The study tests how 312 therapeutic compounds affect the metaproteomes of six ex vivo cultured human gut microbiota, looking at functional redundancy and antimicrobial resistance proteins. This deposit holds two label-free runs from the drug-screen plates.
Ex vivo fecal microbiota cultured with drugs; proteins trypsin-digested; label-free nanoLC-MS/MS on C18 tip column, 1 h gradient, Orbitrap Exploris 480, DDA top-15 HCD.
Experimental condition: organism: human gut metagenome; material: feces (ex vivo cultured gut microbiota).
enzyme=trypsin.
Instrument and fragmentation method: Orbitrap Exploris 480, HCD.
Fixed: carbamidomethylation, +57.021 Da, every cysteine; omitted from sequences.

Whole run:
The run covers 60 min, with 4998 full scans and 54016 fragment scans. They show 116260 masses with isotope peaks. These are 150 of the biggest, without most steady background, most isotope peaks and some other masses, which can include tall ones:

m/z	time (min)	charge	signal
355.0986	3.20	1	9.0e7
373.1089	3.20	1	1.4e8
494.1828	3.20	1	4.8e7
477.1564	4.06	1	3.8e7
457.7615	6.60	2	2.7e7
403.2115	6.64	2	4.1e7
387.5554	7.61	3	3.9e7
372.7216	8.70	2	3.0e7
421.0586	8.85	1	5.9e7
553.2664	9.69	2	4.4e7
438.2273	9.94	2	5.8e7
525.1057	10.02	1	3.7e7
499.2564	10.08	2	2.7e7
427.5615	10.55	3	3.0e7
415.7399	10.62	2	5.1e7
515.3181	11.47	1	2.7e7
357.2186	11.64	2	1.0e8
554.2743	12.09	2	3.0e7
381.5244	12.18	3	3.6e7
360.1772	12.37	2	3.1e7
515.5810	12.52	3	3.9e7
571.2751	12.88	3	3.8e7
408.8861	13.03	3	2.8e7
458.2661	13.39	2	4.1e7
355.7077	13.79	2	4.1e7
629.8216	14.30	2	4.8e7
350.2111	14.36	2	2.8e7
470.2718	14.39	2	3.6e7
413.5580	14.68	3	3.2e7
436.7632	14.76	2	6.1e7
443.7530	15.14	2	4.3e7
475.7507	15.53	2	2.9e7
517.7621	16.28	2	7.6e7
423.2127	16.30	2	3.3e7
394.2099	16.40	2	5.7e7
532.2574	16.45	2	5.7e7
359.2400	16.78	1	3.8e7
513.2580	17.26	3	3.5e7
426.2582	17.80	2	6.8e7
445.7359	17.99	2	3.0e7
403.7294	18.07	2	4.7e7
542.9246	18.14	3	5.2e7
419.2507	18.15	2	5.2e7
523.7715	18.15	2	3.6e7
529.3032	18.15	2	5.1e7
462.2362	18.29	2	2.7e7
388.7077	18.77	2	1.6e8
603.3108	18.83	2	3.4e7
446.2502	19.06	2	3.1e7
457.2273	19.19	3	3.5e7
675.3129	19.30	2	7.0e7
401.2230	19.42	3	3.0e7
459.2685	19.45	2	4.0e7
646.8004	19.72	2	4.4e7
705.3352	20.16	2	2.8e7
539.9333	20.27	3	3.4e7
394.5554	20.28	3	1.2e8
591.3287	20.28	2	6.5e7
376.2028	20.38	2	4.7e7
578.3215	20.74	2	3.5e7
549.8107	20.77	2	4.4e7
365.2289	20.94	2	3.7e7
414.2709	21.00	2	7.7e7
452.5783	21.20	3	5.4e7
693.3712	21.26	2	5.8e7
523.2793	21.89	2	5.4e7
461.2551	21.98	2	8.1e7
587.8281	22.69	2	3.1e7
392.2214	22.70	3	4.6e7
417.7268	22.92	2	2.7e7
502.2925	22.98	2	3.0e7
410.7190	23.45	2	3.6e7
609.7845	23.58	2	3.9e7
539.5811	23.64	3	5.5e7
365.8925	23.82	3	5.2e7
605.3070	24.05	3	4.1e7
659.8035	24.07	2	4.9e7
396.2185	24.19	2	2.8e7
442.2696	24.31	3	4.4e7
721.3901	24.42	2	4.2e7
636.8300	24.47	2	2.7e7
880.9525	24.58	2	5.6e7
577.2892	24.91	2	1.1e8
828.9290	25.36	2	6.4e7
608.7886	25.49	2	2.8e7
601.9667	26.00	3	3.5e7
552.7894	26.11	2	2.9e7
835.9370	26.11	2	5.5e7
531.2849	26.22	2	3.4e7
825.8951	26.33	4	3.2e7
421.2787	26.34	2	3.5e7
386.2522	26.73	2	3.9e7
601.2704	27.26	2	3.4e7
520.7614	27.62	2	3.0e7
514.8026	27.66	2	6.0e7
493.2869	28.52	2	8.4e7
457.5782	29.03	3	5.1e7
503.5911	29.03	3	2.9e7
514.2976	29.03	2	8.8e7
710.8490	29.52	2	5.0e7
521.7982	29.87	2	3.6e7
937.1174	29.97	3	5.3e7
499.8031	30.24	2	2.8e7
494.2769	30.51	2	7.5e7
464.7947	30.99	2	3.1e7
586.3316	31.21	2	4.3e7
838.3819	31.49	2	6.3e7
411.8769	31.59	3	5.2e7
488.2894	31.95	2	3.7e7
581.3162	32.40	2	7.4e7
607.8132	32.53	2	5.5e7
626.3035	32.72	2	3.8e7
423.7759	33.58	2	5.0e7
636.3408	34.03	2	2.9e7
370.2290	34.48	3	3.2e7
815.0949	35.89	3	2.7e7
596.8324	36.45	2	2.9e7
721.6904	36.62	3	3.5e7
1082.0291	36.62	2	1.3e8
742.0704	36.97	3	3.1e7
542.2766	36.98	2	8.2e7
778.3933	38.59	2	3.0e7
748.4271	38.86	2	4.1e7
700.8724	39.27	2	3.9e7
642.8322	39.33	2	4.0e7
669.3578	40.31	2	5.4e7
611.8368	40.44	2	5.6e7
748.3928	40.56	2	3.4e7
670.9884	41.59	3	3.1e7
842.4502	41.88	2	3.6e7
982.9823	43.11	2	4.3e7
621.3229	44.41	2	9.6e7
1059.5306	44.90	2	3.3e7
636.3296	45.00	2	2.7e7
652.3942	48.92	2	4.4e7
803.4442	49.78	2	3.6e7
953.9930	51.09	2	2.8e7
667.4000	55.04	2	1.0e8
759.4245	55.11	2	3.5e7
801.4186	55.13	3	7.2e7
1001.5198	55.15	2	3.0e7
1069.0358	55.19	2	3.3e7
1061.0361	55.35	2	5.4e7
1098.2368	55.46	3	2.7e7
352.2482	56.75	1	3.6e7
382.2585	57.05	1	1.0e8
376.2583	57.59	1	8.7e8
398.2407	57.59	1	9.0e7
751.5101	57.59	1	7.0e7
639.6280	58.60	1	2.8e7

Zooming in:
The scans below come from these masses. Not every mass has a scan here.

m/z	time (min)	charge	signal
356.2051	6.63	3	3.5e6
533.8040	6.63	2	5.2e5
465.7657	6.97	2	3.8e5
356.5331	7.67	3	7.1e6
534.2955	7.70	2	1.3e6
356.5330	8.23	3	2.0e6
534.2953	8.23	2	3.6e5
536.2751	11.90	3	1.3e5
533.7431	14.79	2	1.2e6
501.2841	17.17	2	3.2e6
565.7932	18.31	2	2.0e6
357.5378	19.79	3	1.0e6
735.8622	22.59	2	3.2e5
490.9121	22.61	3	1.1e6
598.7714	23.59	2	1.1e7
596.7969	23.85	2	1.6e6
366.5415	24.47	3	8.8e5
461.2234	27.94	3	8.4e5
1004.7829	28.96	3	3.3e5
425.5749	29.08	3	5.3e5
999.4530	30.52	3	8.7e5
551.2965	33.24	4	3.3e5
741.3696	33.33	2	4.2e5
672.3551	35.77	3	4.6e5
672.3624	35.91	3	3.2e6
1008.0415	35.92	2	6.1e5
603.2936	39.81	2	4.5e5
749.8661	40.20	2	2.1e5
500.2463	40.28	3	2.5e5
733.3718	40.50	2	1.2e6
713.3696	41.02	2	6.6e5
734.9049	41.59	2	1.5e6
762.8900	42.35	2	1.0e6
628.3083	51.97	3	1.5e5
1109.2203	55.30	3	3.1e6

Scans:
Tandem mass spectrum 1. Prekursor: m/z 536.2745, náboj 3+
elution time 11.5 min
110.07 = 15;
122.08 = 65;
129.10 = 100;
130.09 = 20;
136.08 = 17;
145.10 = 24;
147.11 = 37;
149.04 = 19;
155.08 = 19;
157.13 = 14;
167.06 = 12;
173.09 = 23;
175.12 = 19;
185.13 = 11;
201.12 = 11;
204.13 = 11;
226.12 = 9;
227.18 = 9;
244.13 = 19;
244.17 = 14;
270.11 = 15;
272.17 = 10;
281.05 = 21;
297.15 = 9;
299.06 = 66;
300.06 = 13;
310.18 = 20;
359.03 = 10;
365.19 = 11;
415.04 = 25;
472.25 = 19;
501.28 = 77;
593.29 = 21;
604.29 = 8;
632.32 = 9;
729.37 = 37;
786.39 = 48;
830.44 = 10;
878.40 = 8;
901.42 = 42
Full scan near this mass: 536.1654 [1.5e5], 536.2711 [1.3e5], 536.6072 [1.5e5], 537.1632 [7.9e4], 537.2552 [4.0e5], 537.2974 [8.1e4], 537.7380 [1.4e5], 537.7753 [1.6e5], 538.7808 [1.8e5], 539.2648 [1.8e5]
Sequences that fit: {"DTRPVKDTTPYEGK": "60%"}
Annotated peaks:
y1-H2O: 129.10
y1-NH3: 130.09
immonium Y: 136.08
y1: 147.11
y2: 204.13
y5²⁺: 297.15
y5: 593.29

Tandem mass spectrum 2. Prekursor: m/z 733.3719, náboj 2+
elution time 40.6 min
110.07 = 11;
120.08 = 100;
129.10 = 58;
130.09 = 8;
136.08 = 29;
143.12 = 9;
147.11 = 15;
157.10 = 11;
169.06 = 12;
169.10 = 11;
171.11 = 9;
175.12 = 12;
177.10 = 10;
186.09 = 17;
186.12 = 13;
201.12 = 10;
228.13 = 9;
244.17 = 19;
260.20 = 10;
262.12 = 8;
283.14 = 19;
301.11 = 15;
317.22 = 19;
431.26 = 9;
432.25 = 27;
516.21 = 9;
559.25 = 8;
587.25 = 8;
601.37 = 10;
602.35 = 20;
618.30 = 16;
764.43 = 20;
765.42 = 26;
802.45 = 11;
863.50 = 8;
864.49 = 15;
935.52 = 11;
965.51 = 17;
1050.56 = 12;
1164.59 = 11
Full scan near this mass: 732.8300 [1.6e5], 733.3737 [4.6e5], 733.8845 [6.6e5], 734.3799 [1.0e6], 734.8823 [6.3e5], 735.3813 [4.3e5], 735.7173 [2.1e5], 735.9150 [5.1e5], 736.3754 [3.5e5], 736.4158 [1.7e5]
Sequences that fit: {"GQDSLYSIVQMPK": "99%"}
Annotated peaks:
y1-H2O: 129.10
y1-NH3: 130.09
immonium Y: 136.08
y1: 147.11
b2-NH3: 169.06
b2: 186.09
y2: 244.17
b3: 301.11
y7: 802.45
y8: 965.51
Probably mixed in: VGFNDAVYGINGKL (2+, m/z 733.89): b2 157.10, y2 260.20, y3 317.22, y4 431.26, y6 601.37, y7 764.43, y8 863.50

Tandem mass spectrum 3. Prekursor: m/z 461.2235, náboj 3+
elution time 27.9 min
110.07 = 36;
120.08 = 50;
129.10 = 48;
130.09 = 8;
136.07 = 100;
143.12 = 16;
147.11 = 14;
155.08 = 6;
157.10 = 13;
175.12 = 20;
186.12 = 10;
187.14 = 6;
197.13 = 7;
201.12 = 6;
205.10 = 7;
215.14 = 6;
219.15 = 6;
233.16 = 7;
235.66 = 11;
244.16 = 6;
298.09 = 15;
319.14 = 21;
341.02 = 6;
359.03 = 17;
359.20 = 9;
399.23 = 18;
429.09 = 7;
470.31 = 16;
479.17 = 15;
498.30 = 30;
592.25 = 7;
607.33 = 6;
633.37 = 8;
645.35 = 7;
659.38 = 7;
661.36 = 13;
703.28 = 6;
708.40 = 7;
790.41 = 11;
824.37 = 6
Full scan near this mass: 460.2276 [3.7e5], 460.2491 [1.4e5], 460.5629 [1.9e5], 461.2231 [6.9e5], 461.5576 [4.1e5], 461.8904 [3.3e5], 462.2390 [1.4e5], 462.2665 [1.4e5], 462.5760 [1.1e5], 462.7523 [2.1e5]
Sequences that fit: {"KELVYGEDDASR": "55%"}
Annotated peaks:
immonium Y: 136.07
y1: 175.12
b4²⁺: 235.66
b4: 470.31
b5: 633.37

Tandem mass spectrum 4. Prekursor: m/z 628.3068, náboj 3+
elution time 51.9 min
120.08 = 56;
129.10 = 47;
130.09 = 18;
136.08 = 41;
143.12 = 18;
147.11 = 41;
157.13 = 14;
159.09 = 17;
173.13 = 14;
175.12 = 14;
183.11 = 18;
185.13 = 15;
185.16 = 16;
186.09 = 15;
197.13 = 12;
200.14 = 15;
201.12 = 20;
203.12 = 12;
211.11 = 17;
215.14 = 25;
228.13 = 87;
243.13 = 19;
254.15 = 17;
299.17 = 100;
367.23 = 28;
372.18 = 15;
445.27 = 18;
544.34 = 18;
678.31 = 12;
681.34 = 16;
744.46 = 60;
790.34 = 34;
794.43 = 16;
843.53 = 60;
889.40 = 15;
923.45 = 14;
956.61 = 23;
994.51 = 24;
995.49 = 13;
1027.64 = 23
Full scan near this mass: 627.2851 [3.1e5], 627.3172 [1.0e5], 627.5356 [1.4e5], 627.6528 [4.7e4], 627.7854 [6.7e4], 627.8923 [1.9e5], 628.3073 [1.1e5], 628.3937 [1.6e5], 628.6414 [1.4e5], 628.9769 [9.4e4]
Sequences that fit: {"KGADMESAVAELEELYK": "90%"}
Annotated peaks:
b3-H2O²⁺: 120.08
y1-H2O: 129.10
y1-NH3: 130.09
immonium Y: 136.08
y1: 147.11
int. ELE: 372.18
y5: 681.34
b8: 790.34
y6: 794.43
b9: 889.40
y8: 994.51

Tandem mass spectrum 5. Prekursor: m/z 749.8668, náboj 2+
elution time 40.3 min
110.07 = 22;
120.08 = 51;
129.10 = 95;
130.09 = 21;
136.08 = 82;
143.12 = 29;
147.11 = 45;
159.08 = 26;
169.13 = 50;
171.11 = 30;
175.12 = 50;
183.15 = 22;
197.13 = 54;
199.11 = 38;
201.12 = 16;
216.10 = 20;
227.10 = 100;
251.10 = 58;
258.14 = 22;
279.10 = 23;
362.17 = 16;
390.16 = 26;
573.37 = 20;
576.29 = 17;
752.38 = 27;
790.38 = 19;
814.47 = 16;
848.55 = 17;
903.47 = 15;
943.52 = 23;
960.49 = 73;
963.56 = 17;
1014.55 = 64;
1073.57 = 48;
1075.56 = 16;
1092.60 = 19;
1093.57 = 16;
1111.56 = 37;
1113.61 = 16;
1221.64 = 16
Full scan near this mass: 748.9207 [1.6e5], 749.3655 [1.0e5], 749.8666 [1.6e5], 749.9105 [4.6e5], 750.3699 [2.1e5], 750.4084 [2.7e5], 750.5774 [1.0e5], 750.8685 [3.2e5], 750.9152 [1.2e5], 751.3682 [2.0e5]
Sequences that fit: {"TGDPIKFAFDMEK": "60%"}
Annotated peaks:
immonium F: 120.08
y1-H2O: 129.10
y1-NH3: 130.09
y1: 147.11
b2: 159.08
y2-H2O: 258.14
y3-NH3: 390.16
b9-NH3: 960.49
y9-NH3: 1111.56

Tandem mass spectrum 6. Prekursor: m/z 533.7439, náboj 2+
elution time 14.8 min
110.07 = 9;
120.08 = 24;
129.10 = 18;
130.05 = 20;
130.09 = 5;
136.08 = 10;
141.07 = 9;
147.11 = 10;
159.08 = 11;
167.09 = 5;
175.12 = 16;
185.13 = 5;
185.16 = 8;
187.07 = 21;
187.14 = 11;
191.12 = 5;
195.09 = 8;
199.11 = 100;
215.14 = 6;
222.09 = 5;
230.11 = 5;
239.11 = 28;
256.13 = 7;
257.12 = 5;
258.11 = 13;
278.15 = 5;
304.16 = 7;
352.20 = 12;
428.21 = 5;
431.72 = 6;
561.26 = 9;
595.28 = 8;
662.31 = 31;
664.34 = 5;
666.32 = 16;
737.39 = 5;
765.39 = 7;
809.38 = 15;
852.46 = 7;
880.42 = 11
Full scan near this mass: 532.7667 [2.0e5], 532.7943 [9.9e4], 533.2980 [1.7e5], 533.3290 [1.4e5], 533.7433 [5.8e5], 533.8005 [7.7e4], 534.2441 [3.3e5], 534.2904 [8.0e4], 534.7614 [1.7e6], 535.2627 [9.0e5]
Sequences that fit: {"ADAFTQEER": "99%"}
Annotated peaks:
immonium F: 120.08
a2: 159.08
y1: 175.12
b2: 187.07
a3: 230.11
b3: 258.11
y2: 304.16
y4: 561.26
y5: 662.31
y6: 809.38
y7: 880.42

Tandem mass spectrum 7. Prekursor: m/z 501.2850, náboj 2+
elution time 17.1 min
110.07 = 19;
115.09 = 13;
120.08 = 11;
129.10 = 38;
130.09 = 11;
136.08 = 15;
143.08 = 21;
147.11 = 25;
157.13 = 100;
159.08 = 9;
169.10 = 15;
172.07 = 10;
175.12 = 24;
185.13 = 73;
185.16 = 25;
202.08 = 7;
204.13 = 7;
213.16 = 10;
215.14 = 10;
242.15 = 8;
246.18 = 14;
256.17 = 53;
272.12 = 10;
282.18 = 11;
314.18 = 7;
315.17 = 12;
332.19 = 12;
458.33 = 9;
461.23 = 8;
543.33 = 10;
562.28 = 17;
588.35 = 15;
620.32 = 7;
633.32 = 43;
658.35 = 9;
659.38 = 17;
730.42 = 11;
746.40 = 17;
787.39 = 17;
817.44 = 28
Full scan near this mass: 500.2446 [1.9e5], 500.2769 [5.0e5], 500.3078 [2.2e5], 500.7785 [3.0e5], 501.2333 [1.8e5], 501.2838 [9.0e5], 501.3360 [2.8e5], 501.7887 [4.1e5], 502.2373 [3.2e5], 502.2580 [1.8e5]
Sequences that fit: {"ALAIATEQGK": "99%"}
Annotated peaks:
y1-H2O: 129.10
y1-NH3: 130.09
y1: 147.11
a2: 157.13
b2: 185.13
y2: 204.13
b3: 256.17
y3-H2O: 314.18
y3-NH3: 315.17
y3: 332.19
y4: 461.23
y5: 562.28
y6: 633.32
y7: 746.40
y8: 817.44
Probably mixed in: AAEAAGSVLGR (2+, m/z 501.27): b2 143.08, y1 175.12, b3 272.12, y6 588.35, y7 659.38, y8 730.42

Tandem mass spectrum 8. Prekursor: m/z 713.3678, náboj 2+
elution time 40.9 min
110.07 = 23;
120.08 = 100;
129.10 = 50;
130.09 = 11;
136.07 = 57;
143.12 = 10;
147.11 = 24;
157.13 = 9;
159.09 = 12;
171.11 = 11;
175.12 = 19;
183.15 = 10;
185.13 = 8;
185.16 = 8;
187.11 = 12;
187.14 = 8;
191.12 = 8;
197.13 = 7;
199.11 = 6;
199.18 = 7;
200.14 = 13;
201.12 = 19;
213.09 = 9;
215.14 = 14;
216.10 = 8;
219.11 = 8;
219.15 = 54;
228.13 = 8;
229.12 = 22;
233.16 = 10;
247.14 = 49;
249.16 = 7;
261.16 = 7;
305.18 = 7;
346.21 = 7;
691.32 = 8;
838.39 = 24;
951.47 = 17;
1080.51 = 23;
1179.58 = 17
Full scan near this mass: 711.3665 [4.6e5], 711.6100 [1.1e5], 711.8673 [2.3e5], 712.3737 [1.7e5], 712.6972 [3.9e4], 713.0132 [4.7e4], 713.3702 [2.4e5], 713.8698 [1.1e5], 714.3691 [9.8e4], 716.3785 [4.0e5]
Sequences that fit: {"VFVEIFQEEASK": "99%"}
Annotated peaks:
immonium F: 120.08
y1-H2O: 129.10
y1-NH3: 130.09
y1: 147.11
int. VE-CO: 201.12
a2: 219.15
int. VE: 229.12
int. IF-CO: 233.16
b2: 247.14
int. IF: 261.16
y3: 305.18
b3: 346.21
y6: 691.32
y7: 838.39
y8: 951.47
y9: 1080.51
y10: 1179.58

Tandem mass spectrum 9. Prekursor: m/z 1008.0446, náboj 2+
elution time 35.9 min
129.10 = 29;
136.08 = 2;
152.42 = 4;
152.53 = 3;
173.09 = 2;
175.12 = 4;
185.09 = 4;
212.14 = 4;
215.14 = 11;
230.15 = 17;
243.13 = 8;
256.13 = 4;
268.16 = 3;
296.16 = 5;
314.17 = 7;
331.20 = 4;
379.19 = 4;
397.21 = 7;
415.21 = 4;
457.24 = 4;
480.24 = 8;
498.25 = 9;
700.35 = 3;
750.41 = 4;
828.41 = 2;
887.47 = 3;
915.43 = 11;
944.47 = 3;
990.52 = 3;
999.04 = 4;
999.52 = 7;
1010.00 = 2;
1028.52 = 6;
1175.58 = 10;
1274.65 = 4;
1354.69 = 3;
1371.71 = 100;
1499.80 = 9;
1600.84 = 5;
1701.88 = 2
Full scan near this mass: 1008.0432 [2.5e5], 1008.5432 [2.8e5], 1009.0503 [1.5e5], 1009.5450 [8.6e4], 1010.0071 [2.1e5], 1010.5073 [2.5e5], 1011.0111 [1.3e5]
Sequences that fit: {"EIATTKPVFISQGWGPQR": "99%"}
Annotated peaks:
int. AT: 173.09
y1: 175.12
int. TK-H2O: 212.14
a2: 215.14
int. TK: 230.15
b2: 243.13
b3-H2O: 296.16
b3: 314.17
int. TTK: 331.20
b4-H2O: 397.21
b4: 415.21
y4: 457.24
b5-H2O: 498.25
y6: 700.35
y13²⁺: 750.41
y8: 915.43
precursor-NH3²⁺: 999.52
y9: 1028.52
y10: 1175.58
y11: 1274.65
y12-NH3: 1354.69
y12: 1371.71
y13: 1499.80
y14: 1600.84
y15: 1701.88

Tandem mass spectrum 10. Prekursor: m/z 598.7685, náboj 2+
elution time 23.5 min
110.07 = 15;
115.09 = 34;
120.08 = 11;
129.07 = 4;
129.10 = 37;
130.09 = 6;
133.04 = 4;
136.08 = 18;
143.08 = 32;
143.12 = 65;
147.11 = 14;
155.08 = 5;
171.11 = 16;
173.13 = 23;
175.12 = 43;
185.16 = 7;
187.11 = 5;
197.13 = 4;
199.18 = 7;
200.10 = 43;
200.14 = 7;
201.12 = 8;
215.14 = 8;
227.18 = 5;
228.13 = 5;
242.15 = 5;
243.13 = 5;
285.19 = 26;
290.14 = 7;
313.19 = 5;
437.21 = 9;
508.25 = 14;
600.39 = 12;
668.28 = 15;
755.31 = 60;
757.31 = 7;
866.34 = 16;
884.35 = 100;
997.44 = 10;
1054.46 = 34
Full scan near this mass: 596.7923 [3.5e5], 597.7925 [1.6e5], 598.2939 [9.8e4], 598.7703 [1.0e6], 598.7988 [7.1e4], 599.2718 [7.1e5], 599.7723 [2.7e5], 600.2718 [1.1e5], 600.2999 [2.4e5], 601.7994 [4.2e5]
Sequences that fit: {"AAGIESCAFDR": "99%"}
Annotated peaks:
a2: 115.09
immonium F: 120.08
int. AG: 129.07
immonium C(cam): 133.04
b2: 143.08
int. GI-CO: 143.12
int. GI: 171.11
y1: 175.12
b3: 200.10
int. IE-CO: 215.14
int. AGI: 242.15
int. IE: 243.13
a4: 285.19
y2: 290.14
b4: 313.19
y3: 437.21
y4: 508.25
y5: 668.28
y6: 755.31
y7-H2O: 866.34
y7: 884.35
y8: 997.44
y9: 1054.46

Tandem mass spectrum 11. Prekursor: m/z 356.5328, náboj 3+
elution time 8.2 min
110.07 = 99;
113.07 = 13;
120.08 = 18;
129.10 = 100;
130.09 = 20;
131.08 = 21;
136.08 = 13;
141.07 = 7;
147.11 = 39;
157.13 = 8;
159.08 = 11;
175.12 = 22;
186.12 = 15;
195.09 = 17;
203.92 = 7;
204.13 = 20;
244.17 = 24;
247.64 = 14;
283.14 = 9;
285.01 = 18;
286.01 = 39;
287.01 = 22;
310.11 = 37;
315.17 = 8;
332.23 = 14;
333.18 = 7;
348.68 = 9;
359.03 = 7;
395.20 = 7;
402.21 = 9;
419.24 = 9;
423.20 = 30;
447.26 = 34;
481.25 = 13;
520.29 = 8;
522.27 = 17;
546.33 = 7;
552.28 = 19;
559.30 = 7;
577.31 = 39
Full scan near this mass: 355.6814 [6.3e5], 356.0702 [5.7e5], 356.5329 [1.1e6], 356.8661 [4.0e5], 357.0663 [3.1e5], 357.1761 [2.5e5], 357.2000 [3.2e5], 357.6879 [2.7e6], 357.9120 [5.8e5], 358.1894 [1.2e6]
Sequences that fit: {"DGHLVVN(+0.98)GKK": "99%"}
Annotated peaks:
immonium H: 110.07
y1-H2O: 129.10
y1-NH3: 130.09
y1: 147.11
b3: 310.11
y3: 332.23
b4: 423.20
y4: 447.26
b5: 522.27
y5: 546.33

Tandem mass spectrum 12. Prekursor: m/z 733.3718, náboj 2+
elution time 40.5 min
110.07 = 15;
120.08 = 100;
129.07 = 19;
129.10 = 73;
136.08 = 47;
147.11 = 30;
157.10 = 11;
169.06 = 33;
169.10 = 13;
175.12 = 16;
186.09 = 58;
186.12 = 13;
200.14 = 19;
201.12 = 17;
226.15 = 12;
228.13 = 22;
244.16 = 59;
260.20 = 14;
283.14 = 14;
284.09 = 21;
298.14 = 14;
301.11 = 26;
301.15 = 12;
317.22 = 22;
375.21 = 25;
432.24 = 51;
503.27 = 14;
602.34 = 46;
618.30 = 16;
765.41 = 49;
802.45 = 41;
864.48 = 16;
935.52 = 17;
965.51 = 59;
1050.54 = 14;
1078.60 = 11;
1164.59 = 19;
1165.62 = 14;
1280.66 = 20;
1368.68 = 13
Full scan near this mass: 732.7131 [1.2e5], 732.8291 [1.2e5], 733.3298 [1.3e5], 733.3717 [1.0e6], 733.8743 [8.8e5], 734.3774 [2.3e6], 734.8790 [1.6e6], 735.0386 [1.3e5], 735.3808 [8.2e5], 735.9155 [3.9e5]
Same precursor as scan 2 and at about the same time. The peaks in common include that scan's b2, b3, y1, y2, y7 and y8.
Sequences that fit: {"GQDSLYSIVQMPK": "99%"}
Annotated peaks:
y1-H2O: 129.10
immonium Y: 136.08
y1: 147.11
b2-NH3: 169.06
b2: 186.09
int. VQ-CO: 200.14
int. SL: 201.12
int. VQ: 228.13
y2: 244.16
b3-NH3: 284.09
b3: 301.11
y3: 375.21
y4: 503.27
y5: 602.34
y7: 802.45
y8: 965.51
y9: 1078.60
y10: 1165.62
y11: 1280.66

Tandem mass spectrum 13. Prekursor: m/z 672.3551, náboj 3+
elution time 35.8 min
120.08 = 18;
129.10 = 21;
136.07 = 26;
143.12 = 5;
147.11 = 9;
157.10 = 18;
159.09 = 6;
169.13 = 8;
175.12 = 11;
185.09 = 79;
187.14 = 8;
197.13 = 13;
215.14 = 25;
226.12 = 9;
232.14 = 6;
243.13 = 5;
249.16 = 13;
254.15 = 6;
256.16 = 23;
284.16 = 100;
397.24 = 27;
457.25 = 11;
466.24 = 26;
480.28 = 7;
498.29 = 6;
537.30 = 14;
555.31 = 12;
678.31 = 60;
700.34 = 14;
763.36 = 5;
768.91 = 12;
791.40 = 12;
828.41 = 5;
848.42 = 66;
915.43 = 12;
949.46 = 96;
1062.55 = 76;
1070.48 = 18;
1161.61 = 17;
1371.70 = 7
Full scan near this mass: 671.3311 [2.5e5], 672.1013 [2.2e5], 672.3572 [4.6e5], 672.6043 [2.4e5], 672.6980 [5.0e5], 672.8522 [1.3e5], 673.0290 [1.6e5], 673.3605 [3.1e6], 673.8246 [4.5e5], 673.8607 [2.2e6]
Same neutral mass as scan 9, in a different charge state and at about the same time. Recurring here: that scan's b2, y1, y4, y6, y8 and y12.
Sequences that fit: {"EIATTKPVFISQGWGPQR": "90%"}
Annotated peaks:
immonium F: 120.08
immonium W: 159.09
y1: 175.12
a2: 215.14
b2: 243.13
y4: 457.25
y6: 700.34
y7: 828.41
y8: 915.43
y12: 1371.70

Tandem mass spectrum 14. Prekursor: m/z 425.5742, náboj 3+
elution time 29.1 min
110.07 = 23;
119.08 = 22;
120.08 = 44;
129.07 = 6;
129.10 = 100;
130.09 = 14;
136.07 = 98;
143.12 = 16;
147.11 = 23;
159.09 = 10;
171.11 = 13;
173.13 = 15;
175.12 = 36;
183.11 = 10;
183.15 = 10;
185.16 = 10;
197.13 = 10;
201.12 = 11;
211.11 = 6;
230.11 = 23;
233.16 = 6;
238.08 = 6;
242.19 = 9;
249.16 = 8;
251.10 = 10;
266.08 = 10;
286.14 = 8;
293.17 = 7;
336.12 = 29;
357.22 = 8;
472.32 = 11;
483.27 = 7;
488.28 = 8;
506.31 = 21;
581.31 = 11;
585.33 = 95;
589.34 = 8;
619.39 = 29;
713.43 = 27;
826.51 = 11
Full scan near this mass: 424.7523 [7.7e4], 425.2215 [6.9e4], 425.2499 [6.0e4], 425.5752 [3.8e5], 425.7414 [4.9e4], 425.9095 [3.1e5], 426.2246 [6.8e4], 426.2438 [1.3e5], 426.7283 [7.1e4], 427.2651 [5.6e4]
Sequences that fit: {"LGDYLKPLAER": "99%"}
Annotated peaks:
immonium Y: 136.07
a2: 143.12
b2: 171.11
y1: 175.12
int. LK: 242.19
b3: 286.14
y5²⁺: 293.17
int. GDY: 336.12
y6²⁺: 357.22
y4: 488.28
y10²⁺: 581.31
y5: 585.33
y6: 713.43
y7: 826.51

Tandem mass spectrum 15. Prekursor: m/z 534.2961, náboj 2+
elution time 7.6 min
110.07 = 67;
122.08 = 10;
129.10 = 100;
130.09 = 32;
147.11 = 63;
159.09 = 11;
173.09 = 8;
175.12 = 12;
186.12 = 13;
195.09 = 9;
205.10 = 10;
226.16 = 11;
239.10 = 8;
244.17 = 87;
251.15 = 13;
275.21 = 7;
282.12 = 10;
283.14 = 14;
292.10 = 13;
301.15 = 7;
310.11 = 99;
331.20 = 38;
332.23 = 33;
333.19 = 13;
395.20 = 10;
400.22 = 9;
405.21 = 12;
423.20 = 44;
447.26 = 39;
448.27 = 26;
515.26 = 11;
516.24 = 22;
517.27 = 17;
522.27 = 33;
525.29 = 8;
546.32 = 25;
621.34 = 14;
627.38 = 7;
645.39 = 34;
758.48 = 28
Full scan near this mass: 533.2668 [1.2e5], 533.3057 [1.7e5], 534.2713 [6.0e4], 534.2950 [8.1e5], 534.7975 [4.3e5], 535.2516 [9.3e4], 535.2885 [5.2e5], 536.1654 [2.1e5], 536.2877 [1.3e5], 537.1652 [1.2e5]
Same neutral mass as scan 11, in a different charge state. Shared peaks include scan 11's b3, b4, b5, y1, y3, y4 and y5.
Sequences that fit: {"DGHLVVN(+0.98)GKK": "99%"}
Annotated peaks:
immonium H: 110.07
y1-H2O: 129.10
y1-NH3: 130.09
y1: 147.11
int. GK: 186.12
int. GH: 195.09
int. HL: 251.15
y2: 275.21
a3: 282.12
int. N(+0.98)GK: 301.15
b3: 310.11
y3: 332.23
a4: 395.20
int. VN(+0.98)GK: 400.22
b4: 423.20
y4: 447.26
y8²⁺: 448.27
b5: 522.27
precursor-H2O²⁺: 525.29
y5: 546.32
b6: 621.34
y6: 645.39
y7: 758.48

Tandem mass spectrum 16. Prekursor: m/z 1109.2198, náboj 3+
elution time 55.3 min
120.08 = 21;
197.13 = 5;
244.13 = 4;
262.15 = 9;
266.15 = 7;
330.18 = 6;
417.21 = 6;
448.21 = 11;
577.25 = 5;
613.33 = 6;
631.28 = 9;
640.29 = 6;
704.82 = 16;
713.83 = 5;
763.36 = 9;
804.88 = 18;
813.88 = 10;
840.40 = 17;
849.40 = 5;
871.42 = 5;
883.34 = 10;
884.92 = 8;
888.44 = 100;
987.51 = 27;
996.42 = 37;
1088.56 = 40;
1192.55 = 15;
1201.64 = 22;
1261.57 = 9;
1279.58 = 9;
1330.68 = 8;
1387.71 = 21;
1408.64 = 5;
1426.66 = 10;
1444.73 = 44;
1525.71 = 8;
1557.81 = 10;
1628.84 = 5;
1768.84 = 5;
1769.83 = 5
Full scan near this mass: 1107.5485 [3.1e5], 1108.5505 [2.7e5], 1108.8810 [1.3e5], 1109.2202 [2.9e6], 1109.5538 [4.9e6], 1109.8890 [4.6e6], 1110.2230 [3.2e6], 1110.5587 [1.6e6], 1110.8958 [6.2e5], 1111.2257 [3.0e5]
Sequences that fit: {"DGDDLHTELPVSFVTAALGGELTVPTLEGESR": "99%"}
Annotated peaks:
immonium F: 120.08
int. PV: 197.13
int. TAA: 244.13
y2: 262.15
y4: 448.21
y5: 577.25
b12-H2O²⁺: 631.28
b12²⁺: 640.29
b13-H2O²⁺: 704.82
b13²⁺: 713.83
b14²⁺: 763.36
b15-H2O²⁺: 804.88
b15²⁺: 813.88
b16-H2O²⁺: 840.40
b16²⁺: 849.40
y8-NH3: 871.42
b8: 883.34
b17²⁺: 884.92
y8: 888.44
y9: 987.51
b9: 996.42
y10: 1088.56
b11: 1192.55
y11: 1201.64
b12-H2O: 1261.57
b12: 1279.58
y12: 1330.68
y13: 1387.71
b13-H2O: 1408.64
y14: 1444.73
b14: 1525.71
y15: 1557.81
y16: 1628.84
b17: 1768.84

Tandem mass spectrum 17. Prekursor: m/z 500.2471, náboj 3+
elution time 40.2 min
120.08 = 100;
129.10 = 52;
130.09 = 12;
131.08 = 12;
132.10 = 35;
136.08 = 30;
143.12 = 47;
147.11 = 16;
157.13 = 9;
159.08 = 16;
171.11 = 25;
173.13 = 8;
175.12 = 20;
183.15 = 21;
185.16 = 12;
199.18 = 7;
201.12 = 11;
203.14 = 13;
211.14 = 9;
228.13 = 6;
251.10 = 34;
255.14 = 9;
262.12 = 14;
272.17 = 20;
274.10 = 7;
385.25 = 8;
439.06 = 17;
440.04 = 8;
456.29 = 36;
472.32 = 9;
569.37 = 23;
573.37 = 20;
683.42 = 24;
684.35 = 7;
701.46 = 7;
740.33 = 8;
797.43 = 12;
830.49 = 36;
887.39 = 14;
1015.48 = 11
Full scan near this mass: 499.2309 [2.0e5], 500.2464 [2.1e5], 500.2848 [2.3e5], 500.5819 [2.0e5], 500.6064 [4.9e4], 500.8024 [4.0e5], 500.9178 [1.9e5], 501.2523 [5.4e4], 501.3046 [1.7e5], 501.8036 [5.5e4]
Sequences that fit: {"TGDPIKFAFDMEK": "99%"}
Annotated peaks:
immonium F: 120.08
y1-H2O: 129.10
y1-NH3: 130.09
a2: 131.08
y1: 147.11
b2: 159.08
b3: 274.10
y6: 740.33
y7: 887.39
y8: 1015.48

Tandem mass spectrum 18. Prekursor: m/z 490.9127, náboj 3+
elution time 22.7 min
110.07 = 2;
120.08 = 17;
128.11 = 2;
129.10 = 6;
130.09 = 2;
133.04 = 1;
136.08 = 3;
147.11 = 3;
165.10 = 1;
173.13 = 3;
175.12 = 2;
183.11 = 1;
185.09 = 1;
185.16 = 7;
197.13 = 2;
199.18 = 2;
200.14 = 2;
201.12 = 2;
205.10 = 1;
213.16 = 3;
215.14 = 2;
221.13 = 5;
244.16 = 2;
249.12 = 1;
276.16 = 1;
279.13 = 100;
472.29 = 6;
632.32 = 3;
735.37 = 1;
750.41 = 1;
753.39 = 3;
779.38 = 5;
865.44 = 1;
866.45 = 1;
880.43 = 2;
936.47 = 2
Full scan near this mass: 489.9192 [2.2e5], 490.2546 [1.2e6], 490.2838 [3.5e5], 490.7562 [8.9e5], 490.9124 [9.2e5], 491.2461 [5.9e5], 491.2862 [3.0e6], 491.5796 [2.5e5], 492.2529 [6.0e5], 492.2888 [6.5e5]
Sequences that fit: {"FGGSSVADAEQFKK": "90%"}
Annotated peaks:
immonium F: 120.08
y1-H2O: 129.10
y1-NH3: 130.09
y1: 147.11
b2: 205.10
y6: 750.41
y7: 865.44
y8: 936.47

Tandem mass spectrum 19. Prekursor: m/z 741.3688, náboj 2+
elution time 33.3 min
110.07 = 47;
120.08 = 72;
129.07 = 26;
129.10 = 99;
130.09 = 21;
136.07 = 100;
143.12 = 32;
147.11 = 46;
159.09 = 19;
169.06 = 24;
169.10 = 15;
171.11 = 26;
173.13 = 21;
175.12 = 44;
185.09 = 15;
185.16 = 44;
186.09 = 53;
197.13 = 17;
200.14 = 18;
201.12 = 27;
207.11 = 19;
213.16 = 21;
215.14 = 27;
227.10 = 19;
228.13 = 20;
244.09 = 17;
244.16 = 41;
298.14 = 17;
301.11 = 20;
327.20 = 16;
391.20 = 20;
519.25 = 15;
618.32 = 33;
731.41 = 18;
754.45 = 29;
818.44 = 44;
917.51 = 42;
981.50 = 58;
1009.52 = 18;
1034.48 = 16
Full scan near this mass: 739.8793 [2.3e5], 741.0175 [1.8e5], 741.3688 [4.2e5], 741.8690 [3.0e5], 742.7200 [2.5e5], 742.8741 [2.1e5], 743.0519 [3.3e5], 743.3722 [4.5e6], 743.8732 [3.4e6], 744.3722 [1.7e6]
Relative to scan 2, this peptide measures about 15.99 Da heavier. Shared peaks include scan 2's b2, b3, y1 and y2. Shifted by that mass: scan 2's y7 to 818.44, y8 to 981.50.
Sequences that fit: {"GQDSLYSIVQM(+15.99)PK": "99%"}
Annotated peaks:
y1-H2O: 129.10
y1-NH3: 130.09
immonium Y: 136.07
y1: 147.11
b2-NH3: 169.06
b2: 186.09
y2: 244.16
b3: 301.11
y3-CH4SO: 327.20
y3: 391.20
y4: 519.25
y5: 618.32
y6: 731.41
y7-CH4SO: 754.45
y7: 818.44
y8-CH4SO: 917.51
y8: 981.50

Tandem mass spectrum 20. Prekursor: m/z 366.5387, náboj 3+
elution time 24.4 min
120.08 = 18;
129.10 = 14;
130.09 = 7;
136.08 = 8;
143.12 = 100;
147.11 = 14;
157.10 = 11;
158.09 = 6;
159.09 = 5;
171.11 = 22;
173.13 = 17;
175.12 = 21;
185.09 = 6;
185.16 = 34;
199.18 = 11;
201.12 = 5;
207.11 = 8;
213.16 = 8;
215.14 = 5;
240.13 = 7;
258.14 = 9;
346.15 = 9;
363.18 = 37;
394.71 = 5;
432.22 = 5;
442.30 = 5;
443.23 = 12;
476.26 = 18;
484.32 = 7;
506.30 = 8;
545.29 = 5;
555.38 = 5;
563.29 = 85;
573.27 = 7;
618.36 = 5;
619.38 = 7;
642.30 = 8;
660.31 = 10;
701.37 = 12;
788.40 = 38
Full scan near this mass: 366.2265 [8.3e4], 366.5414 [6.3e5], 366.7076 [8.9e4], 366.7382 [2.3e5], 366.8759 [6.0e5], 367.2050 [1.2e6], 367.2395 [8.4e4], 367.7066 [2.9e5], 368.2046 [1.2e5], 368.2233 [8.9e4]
Sequences that fit: {"VLPSWRPDK": "90%"}
Annotated peaks:
y1-H2O: 129.10
y1-NH3: 130.09
y1: 147.11
immonium W: 159.09
a2: 185.16
b2: 213.16
y6²⁺: 394.71
y7²⁺: 443.23
y5: 701.37
y6: 788.40

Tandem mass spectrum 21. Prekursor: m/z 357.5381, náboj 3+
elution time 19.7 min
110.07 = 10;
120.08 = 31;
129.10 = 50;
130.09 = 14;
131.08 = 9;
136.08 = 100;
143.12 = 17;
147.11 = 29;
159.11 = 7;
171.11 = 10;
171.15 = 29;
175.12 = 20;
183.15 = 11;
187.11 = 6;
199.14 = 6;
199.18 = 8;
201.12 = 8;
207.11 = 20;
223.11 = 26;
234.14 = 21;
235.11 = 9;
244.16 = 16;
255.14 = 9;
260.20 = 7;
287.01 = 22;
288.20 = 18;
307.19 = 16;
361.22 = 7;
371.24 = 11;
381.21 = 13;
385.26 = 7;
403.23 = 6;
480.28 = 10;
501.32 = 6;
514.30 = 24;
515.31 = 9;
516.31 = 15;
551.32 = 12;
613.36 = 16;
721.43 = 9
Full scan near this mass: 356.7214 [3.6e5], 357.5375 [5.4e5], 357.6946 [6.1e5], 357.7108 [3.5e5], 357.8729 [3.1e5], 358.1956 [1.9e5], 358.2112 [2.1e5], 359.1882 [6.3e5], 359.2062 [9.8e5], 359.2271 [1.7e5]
Sequences that fit: {"VSYPINHIK": "98%"}
Annotated peaks:
immonium H: 110.07
y1-H2O: 129.10
y1-NH3: 130.09
immonium Y: 136.08
y1: 147.11
a2: 159.11
b2: 187.11
y2: 260.20
y6²⁺: 361.22
y6: 721.43

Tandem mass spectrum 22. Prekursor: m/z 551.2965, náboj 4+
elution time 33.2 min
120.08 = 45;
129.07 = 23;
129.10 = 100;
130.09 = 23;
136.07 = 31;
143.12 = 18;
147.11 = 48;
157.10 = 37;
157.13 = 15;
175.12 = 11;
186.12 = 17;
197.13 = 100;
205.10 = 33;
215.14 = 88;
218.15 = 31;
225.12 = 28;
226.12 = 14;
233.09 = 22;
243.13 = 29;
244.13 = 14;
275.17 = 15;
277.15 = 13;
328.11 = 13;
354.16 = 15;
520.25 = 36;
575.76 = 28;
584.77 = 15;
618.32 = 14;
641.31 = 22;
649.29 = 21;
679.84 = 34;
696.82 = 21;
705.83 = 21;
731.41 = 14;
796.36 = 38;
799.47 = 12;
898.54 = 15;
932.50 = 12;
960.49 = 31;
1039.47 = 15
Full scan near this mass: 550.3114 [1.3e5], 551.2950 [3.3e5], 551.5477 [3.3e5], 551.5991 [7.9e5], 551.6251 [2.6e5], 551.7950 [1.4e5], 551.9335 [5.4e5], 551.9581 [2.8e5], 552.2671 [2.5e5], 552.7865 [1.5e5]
Sequences that fit: {"FQQTLILPDDVDKDKIDAK": "90%"}
Annotated peaks:
immonium F: 120.08
y1-H2O: 129.10
y1-NH3: 130.09
y1: 147.11
y2: 218.15
int. PDD: 328.11
b5: 618.32
y12²⁺: 679.84
b6: 731.41
y8: 932.50

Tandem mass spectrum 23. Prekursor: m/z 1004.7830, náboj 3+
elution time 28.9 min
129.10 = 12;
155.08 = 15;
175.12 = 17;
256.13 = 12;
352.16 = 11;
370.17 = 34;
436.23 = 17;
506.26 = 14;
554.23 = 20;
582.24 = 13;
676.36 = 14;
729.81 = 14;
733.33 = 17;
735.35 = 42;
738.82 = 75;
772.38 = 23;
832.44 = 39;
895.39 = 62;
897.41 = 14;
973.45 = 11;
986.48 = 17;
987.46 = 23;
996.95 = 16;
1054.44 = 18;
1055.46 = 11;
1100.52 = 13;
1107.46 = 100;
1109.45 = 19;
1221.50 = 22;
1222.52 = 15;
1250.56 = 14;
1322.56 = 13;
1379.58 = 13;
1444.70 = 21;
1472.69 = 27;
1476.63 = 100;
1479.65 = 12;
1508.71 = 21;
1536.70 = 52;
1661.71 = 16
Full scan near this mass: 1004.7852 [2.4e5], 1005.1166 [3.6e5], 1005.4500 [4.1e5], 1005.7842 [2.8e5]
Sequences that fit: {"GM(+15.99)GPGPRPQCPVTGGAPGTNPDCPMAGGFR": "90%"}
Annotated peaks:
int. GP: 155.08
y1: 175.12
int. PGT: 256.13
b5-CH4SO: 352.16
int. PGTN: 370.17
y4: 436.23
y10²⁺: 554.23
int. PGTNPD: 582.24
y14-H2O²⁺: 729.81
b15²⁺: 733.33
y7: 735.35
y14²⁺: 738.82
y8: 895.39
b10: 1054.44
y10: 1107.46
y11: 1221.50
b12: 1250.56
y12: 1322.56
y13: 1379.58
b16-CH4SO: 1472.69
y14: 1476.63
b16: 1536.70
y17: 1661.71

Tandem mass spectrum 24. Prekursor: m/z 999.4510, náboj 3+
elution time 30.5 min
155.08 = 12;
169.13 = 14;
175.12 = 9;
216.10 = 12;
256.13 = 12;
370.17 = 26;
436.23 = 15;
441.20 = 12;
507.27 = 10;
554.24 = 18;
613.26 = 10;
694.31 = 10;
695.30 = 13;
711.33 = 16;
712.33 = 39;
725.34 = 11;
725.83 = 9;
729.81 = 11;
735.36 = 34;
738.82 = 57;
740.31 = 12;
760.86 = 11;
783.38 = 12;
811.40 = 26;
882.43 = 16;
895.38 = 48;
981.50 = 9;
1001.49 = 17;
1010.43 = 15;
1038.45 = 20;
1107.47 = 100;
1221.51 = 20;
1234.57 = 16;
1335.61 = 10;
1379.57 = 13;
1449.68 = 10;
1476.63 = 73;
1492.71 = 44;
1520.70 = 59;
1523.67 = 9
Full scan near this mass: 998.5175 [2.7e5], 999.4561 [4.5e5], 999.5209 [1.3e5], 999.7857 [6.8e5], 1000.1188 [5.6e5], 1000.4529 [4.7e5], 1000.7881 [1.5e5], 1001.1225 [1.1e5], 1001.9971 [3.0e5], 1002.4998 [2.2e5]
Relative to scan 23, the neutral mass is about 16.00 Da lighter. Recurring here: scan 23's y7, y8, y10, y10²⁺, y11, y13, y14 and y14²⁺. Shifted by that mass, divided by the ion's charge: that scan's b10 to 1038.45, b12 to 1234.57, b15²⁺ to 725.34, b16 to 1520.70.
Sequences that fit: {"GMGPGPRPQCPVTGGAPGTNPDCPMAGGFR": "90%"}
Annotated peaks:
int. GP: 155.08
y1: 175.12
int. TN: 216.10
int. PGT: 256.13
int. PGTN: 370.17
y4: 436.23
y5: 507.27
y10²⁺: 554.24
b15²⁺: 725.34
y14-H2O²⁺: 729.81
y7: 735.36
y14²⁺: 738.82
b16²⁺: 760.86
y8: 895.38
y9: 1010.43
b10: 1038.45
y10: 1107.47
y11: 1221.51
b12: 1234.57
b13: 1335.61
y13: 1379.57
b15: 1449.68
y14: 1476.63
a16: 1492.71
b16: 1520.70

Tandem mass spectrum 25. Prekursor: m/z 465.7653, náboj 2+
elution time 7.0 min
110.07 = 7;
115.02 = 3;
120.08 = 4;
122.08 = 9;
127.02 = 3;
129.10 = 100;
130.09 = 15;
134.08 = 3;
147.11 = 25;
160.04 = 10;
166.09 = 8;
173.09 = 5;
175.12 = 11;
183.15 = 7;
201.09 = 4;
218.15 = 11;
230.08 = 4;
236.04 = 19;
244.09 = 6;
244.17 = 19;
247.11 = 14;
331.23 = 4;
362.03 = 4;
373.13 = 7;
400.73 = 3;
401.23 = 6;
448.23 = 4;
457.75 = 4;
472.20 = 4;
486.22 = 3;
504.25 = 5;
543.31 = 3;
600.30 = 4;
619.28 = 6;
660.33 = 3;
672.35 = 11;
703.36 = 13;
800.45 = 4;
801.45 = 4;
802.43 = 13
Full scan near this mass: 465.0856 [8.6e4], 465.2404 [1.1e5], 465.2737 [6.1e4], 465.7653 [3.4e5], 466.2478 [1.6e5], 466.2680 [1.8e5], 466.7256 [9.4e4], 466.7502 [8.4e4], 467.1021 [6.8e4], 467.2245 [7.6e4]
Sequences that fit: {"KVNEEIAK": "99%"}
Annotated peaks:
y1-H2O: 129.10
y1-NH3: 130.09
y1: 147.11
y2: 218.15
y3: 331.23
int. VNEE: 472.20
int. NEEI: 486.22
b5: 600.30
y6: 703.36
y7: 802.43

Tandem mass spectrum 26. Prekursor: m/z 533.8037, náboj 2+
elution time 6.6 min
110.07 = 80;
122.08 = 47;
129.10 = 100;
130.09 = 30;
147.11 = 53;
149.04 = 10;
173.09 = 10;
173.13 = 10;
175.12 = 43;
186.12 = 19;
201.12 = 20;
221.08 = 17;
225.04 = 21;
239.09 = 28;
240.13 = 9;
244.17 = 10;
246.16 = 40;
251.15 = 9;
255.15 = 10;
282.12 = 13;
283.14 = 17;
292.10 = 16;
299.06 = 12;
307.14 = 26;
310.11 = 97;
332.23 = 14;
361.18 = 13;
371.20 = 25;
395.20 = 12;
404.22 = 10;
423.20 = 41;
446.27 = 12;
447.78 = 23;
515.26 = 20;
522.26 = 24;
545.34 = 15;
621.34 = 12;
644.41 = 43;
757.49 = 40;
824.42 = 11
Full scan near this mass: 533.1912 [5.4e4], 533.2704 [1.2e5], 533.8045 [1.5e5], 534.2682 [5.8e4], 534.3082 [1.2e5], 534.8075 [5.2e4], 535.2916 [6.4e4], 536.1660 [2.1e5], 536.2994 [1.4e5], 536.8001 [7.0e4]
Compared with scan 11, the neutral mass is about 0.98 Da lighter. The peaks in common include that scan's b3, b4, b5, y1 and y3. Shifted by that mass: scan 11's y4 to 446.27, y5 to 545.34.
Sequences that fit: {"DGHLVVNGKK": "99%"}
Annotated peaks:
immonium H: 110.07
y1-H2O: 129.10
y1-NH3: 130.09
y1: 147.11
int. GK: 186.12
int. HL: 251.15
a3: 282.12
b3-H2O: 292.10
b3: 310.11
y3: 332.23
a4: 395.20
b4: 423.20
y4: 446.27
y8²⁺: 447.78
b5: 522.26
y5: 545.34
b6: 621.34
y6: 644.41
y7: 757.49

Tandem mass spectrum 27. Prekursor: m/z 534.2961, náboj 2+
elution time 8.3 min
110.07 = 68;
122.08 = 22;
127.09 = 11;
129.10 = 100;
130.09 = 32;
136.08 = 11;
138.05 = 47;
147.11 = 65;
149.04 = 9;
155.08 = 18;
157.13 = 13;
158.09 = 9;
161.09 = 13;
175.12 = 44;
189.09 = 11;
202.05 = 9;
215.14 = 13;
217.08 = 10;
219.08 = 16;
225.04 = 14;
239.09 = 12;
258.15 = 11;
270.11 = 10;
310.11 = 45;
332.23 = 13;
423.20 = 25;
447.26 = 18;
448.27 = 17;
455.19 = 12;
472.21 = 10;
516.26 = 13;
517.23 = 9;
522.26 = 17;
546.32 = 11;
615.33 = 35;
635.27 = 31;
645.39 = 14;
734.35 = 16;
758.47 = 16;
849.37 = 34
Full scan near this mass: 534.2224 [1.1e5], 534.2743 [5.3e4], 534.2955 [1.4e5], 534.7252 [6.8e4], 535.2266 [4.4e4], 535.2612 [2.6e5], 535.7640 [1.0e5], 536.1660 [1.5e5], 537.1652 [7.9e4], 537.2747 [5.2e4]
The same precursor as scan 15. Shared peaks include scan 15's b5, y1, y3, y4, y5, y6, y7 and y8²⁺.
Sequences that fit: {"DGHLVVN(+0.98)GKK": "99%"}
Annotated peaks:
immonium H: 110.07
y1-H2O: 129.10
y1-NH3: 130.09
y1: 147.11
b3: 310.11
y3: 332.23
b4: 423.20
y4: 447.26
y8²⁺: 448.27
b5: 522.26
y5: 546.32
y6: 645.39
y7: 758.47

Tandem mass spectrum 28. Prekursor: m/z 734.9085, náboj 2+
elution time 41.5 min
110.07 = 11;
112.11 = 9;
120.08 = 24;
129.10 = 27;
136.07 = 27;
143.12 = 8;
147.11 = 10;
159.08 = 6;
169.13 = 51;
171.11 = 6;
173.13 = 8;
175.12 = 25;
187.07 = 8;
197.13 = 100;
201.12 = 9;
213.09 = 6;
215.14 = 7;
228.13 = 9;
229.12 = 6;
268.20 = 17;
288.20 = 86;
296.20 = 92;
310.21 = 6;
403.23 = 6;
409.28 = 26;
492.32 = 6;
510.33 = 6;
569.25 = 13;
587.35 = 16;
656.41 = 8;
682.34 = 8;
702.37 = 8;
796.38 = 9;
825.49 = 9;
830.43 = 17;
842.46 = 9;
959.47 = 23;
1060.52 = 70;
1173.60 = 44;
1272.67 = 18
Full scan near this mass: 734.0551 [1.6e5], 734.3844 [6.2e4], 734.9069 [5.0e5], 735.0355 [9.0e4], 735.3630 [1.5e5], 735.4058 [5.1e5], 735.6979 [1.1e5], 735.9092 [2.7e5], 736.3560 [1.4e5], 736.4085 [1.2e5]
Sequences that fit: not identified

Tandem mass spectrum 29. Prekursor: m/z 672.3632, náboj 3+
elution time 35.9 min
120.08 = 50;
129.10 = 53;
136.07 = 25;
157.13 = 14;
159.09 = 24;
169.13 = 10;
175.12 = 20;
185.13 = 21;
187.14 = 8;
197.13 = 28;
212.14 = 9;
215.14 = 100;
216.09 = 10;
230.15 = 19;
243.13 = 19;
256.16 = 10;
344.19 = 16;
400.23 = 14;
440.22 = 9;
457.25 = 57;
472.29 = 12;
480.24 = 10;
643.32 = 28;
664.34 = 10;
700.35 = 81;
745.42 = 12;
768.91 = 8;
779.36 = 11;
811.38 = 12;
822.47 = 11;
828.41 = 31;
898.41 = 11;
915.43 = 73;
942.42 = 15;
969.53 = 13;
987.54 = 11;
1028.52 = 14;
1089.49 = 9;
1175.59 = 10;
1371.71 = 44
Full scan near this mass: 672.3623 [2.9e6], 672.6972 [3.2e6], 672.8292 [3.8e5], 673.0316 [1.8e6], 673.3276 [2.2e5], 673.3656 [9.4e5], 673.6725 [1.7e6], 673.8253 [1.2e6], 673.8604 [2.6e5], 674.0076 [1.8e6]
Same neutral mass as scan 9, at another charge and at about the same time. Recurring here: that scan's b2, y1, y4, y6, y8, y9, y10 and y12.
Sequences that fit: {"EIATTKPVFISQGWGPQR": "99%"}
Annotated peaks:
immonium F: 120.08
int. IA-CO: 157.13
immonium W: 159.09
int. PV-CO: 169.13
y1: 175.12
int. IA: 185.13
int. PV: 197.13
int. TK-H2O: 212.14
a2: 215.14
int. SQ: 216.09
int. TK: 230.15
b2: 243.13
int. PVF: 344.19
y3: 400.23
y4-NH3: 440.22
y4: 457.25
int. KPVF: 472.29
y5: 643.32
y6: 700.35
y7-NH3: 811.38
b8-H2O: 822.47
y7: 828.41
y8-NH3: 898.41
y8: 915.43
b9-H2O: 969.53
b9: 987.54
y9: 1028.52
y10: 1175.59
y12: 1371.71

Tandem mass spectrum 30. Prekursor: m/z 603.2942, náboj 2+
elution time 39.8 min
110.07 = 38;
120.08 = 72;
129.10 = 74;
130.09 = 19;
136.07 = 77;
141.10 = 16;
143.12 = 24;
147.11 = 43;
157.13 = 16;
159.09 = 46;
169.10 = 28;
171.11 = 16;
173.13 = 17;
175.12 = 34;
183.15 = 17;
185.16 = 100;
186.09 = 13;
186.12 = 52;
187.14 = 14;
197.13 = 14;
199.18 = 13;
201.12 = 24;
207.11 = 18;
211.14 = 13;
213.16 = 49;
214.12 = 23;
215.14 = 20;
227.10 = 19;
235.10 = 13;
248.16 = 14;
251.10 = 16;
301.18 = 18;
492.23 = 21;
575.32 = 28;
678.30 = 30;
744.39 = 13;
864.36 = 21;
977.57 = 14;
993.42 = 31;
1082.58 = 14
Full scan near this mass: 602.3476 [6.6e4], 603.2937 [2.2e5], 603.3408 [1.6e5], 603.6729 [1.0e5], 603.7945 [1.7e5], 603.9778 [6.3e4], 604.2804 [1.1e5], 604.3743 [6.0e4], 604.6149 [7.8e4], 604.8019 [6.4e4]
Sequences that fit: {"VLEWWDETK": "99%"}
Annotated peaks:
y1-H2O: 129.10
y1-NH3: 130.09
y1: 147.11
immonium W: 159.09
a2: 185.16
b2: 213.16
y2: 248.16
y4: 492.23
y5: 678.30
y7: 993.42

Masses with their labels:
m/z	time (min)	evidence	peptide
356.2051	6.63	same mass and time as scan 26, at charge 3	DGHLVVNGKK
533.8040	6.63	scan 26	DGHLVVNGKK
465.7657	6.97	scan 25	KVNEEIAK
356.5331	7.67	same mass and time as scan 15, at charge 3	DGHLVVN(+0.98)GKK
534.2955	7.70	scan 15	DGHLVVN(+0.98)GKK
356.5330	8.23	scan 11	DGHLVVN(+0.98)GKK
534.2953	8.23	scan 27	DGHLVVN(+0.98)GKK
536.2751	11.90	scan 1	DTRPVKDTTPYEGK (uncertain)
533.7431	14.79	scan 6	ADAFTQEER
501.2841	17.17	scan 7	ALAIATEQGK
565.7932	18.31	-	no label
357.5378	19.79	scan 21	VSYPINHIK
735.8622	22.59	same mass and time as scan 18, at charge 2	FGGSSVADAEQFKK
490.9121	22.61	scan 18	FGGSSVADAEQFKK
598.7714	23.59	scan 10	AAGIESCAFDR
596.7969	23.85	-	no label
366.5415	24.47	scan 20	VLPSWRPDK
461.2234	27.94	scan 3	KELVYGEDDASR (uncertain)
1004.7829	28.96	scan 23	GM(+15.99)GPGPRPQCPVTGGAPGTNPDCPMAGGFR
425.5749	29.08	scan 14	LGDYLKPLAER
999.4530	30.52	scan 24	GMGPGPRPQCPVTGGAPGTNPDCPMAGGFR
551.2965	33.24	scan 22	FQQTLILPDDVDKDKIDAK
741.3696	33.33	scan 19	GQDSLYSIVQM(+15.99)PK
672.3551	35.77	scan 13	EIATTKPVFISQGWGPQR
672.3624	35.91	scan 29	EIATTKPVFISQGWGPQR
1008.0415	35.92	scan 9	EIATTKPVFISQGWGPQR
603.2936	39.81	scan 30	VLEWWDETK
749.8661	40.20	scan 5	TGDPIKFAFDMEK (uncertain)
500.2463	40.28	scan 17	TGDPIKFAFDMEK
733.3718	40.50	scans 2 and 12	GQDSLYSIVQMPK
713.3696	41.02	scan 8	VFVEIFQEEASK
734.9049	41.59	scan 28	no label
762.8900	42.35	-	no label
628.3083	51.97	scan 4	KGADMESAVAELEELYK
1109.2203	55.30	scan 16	DGDDLHTELPVSFVTAALGGELTVPTLEGESR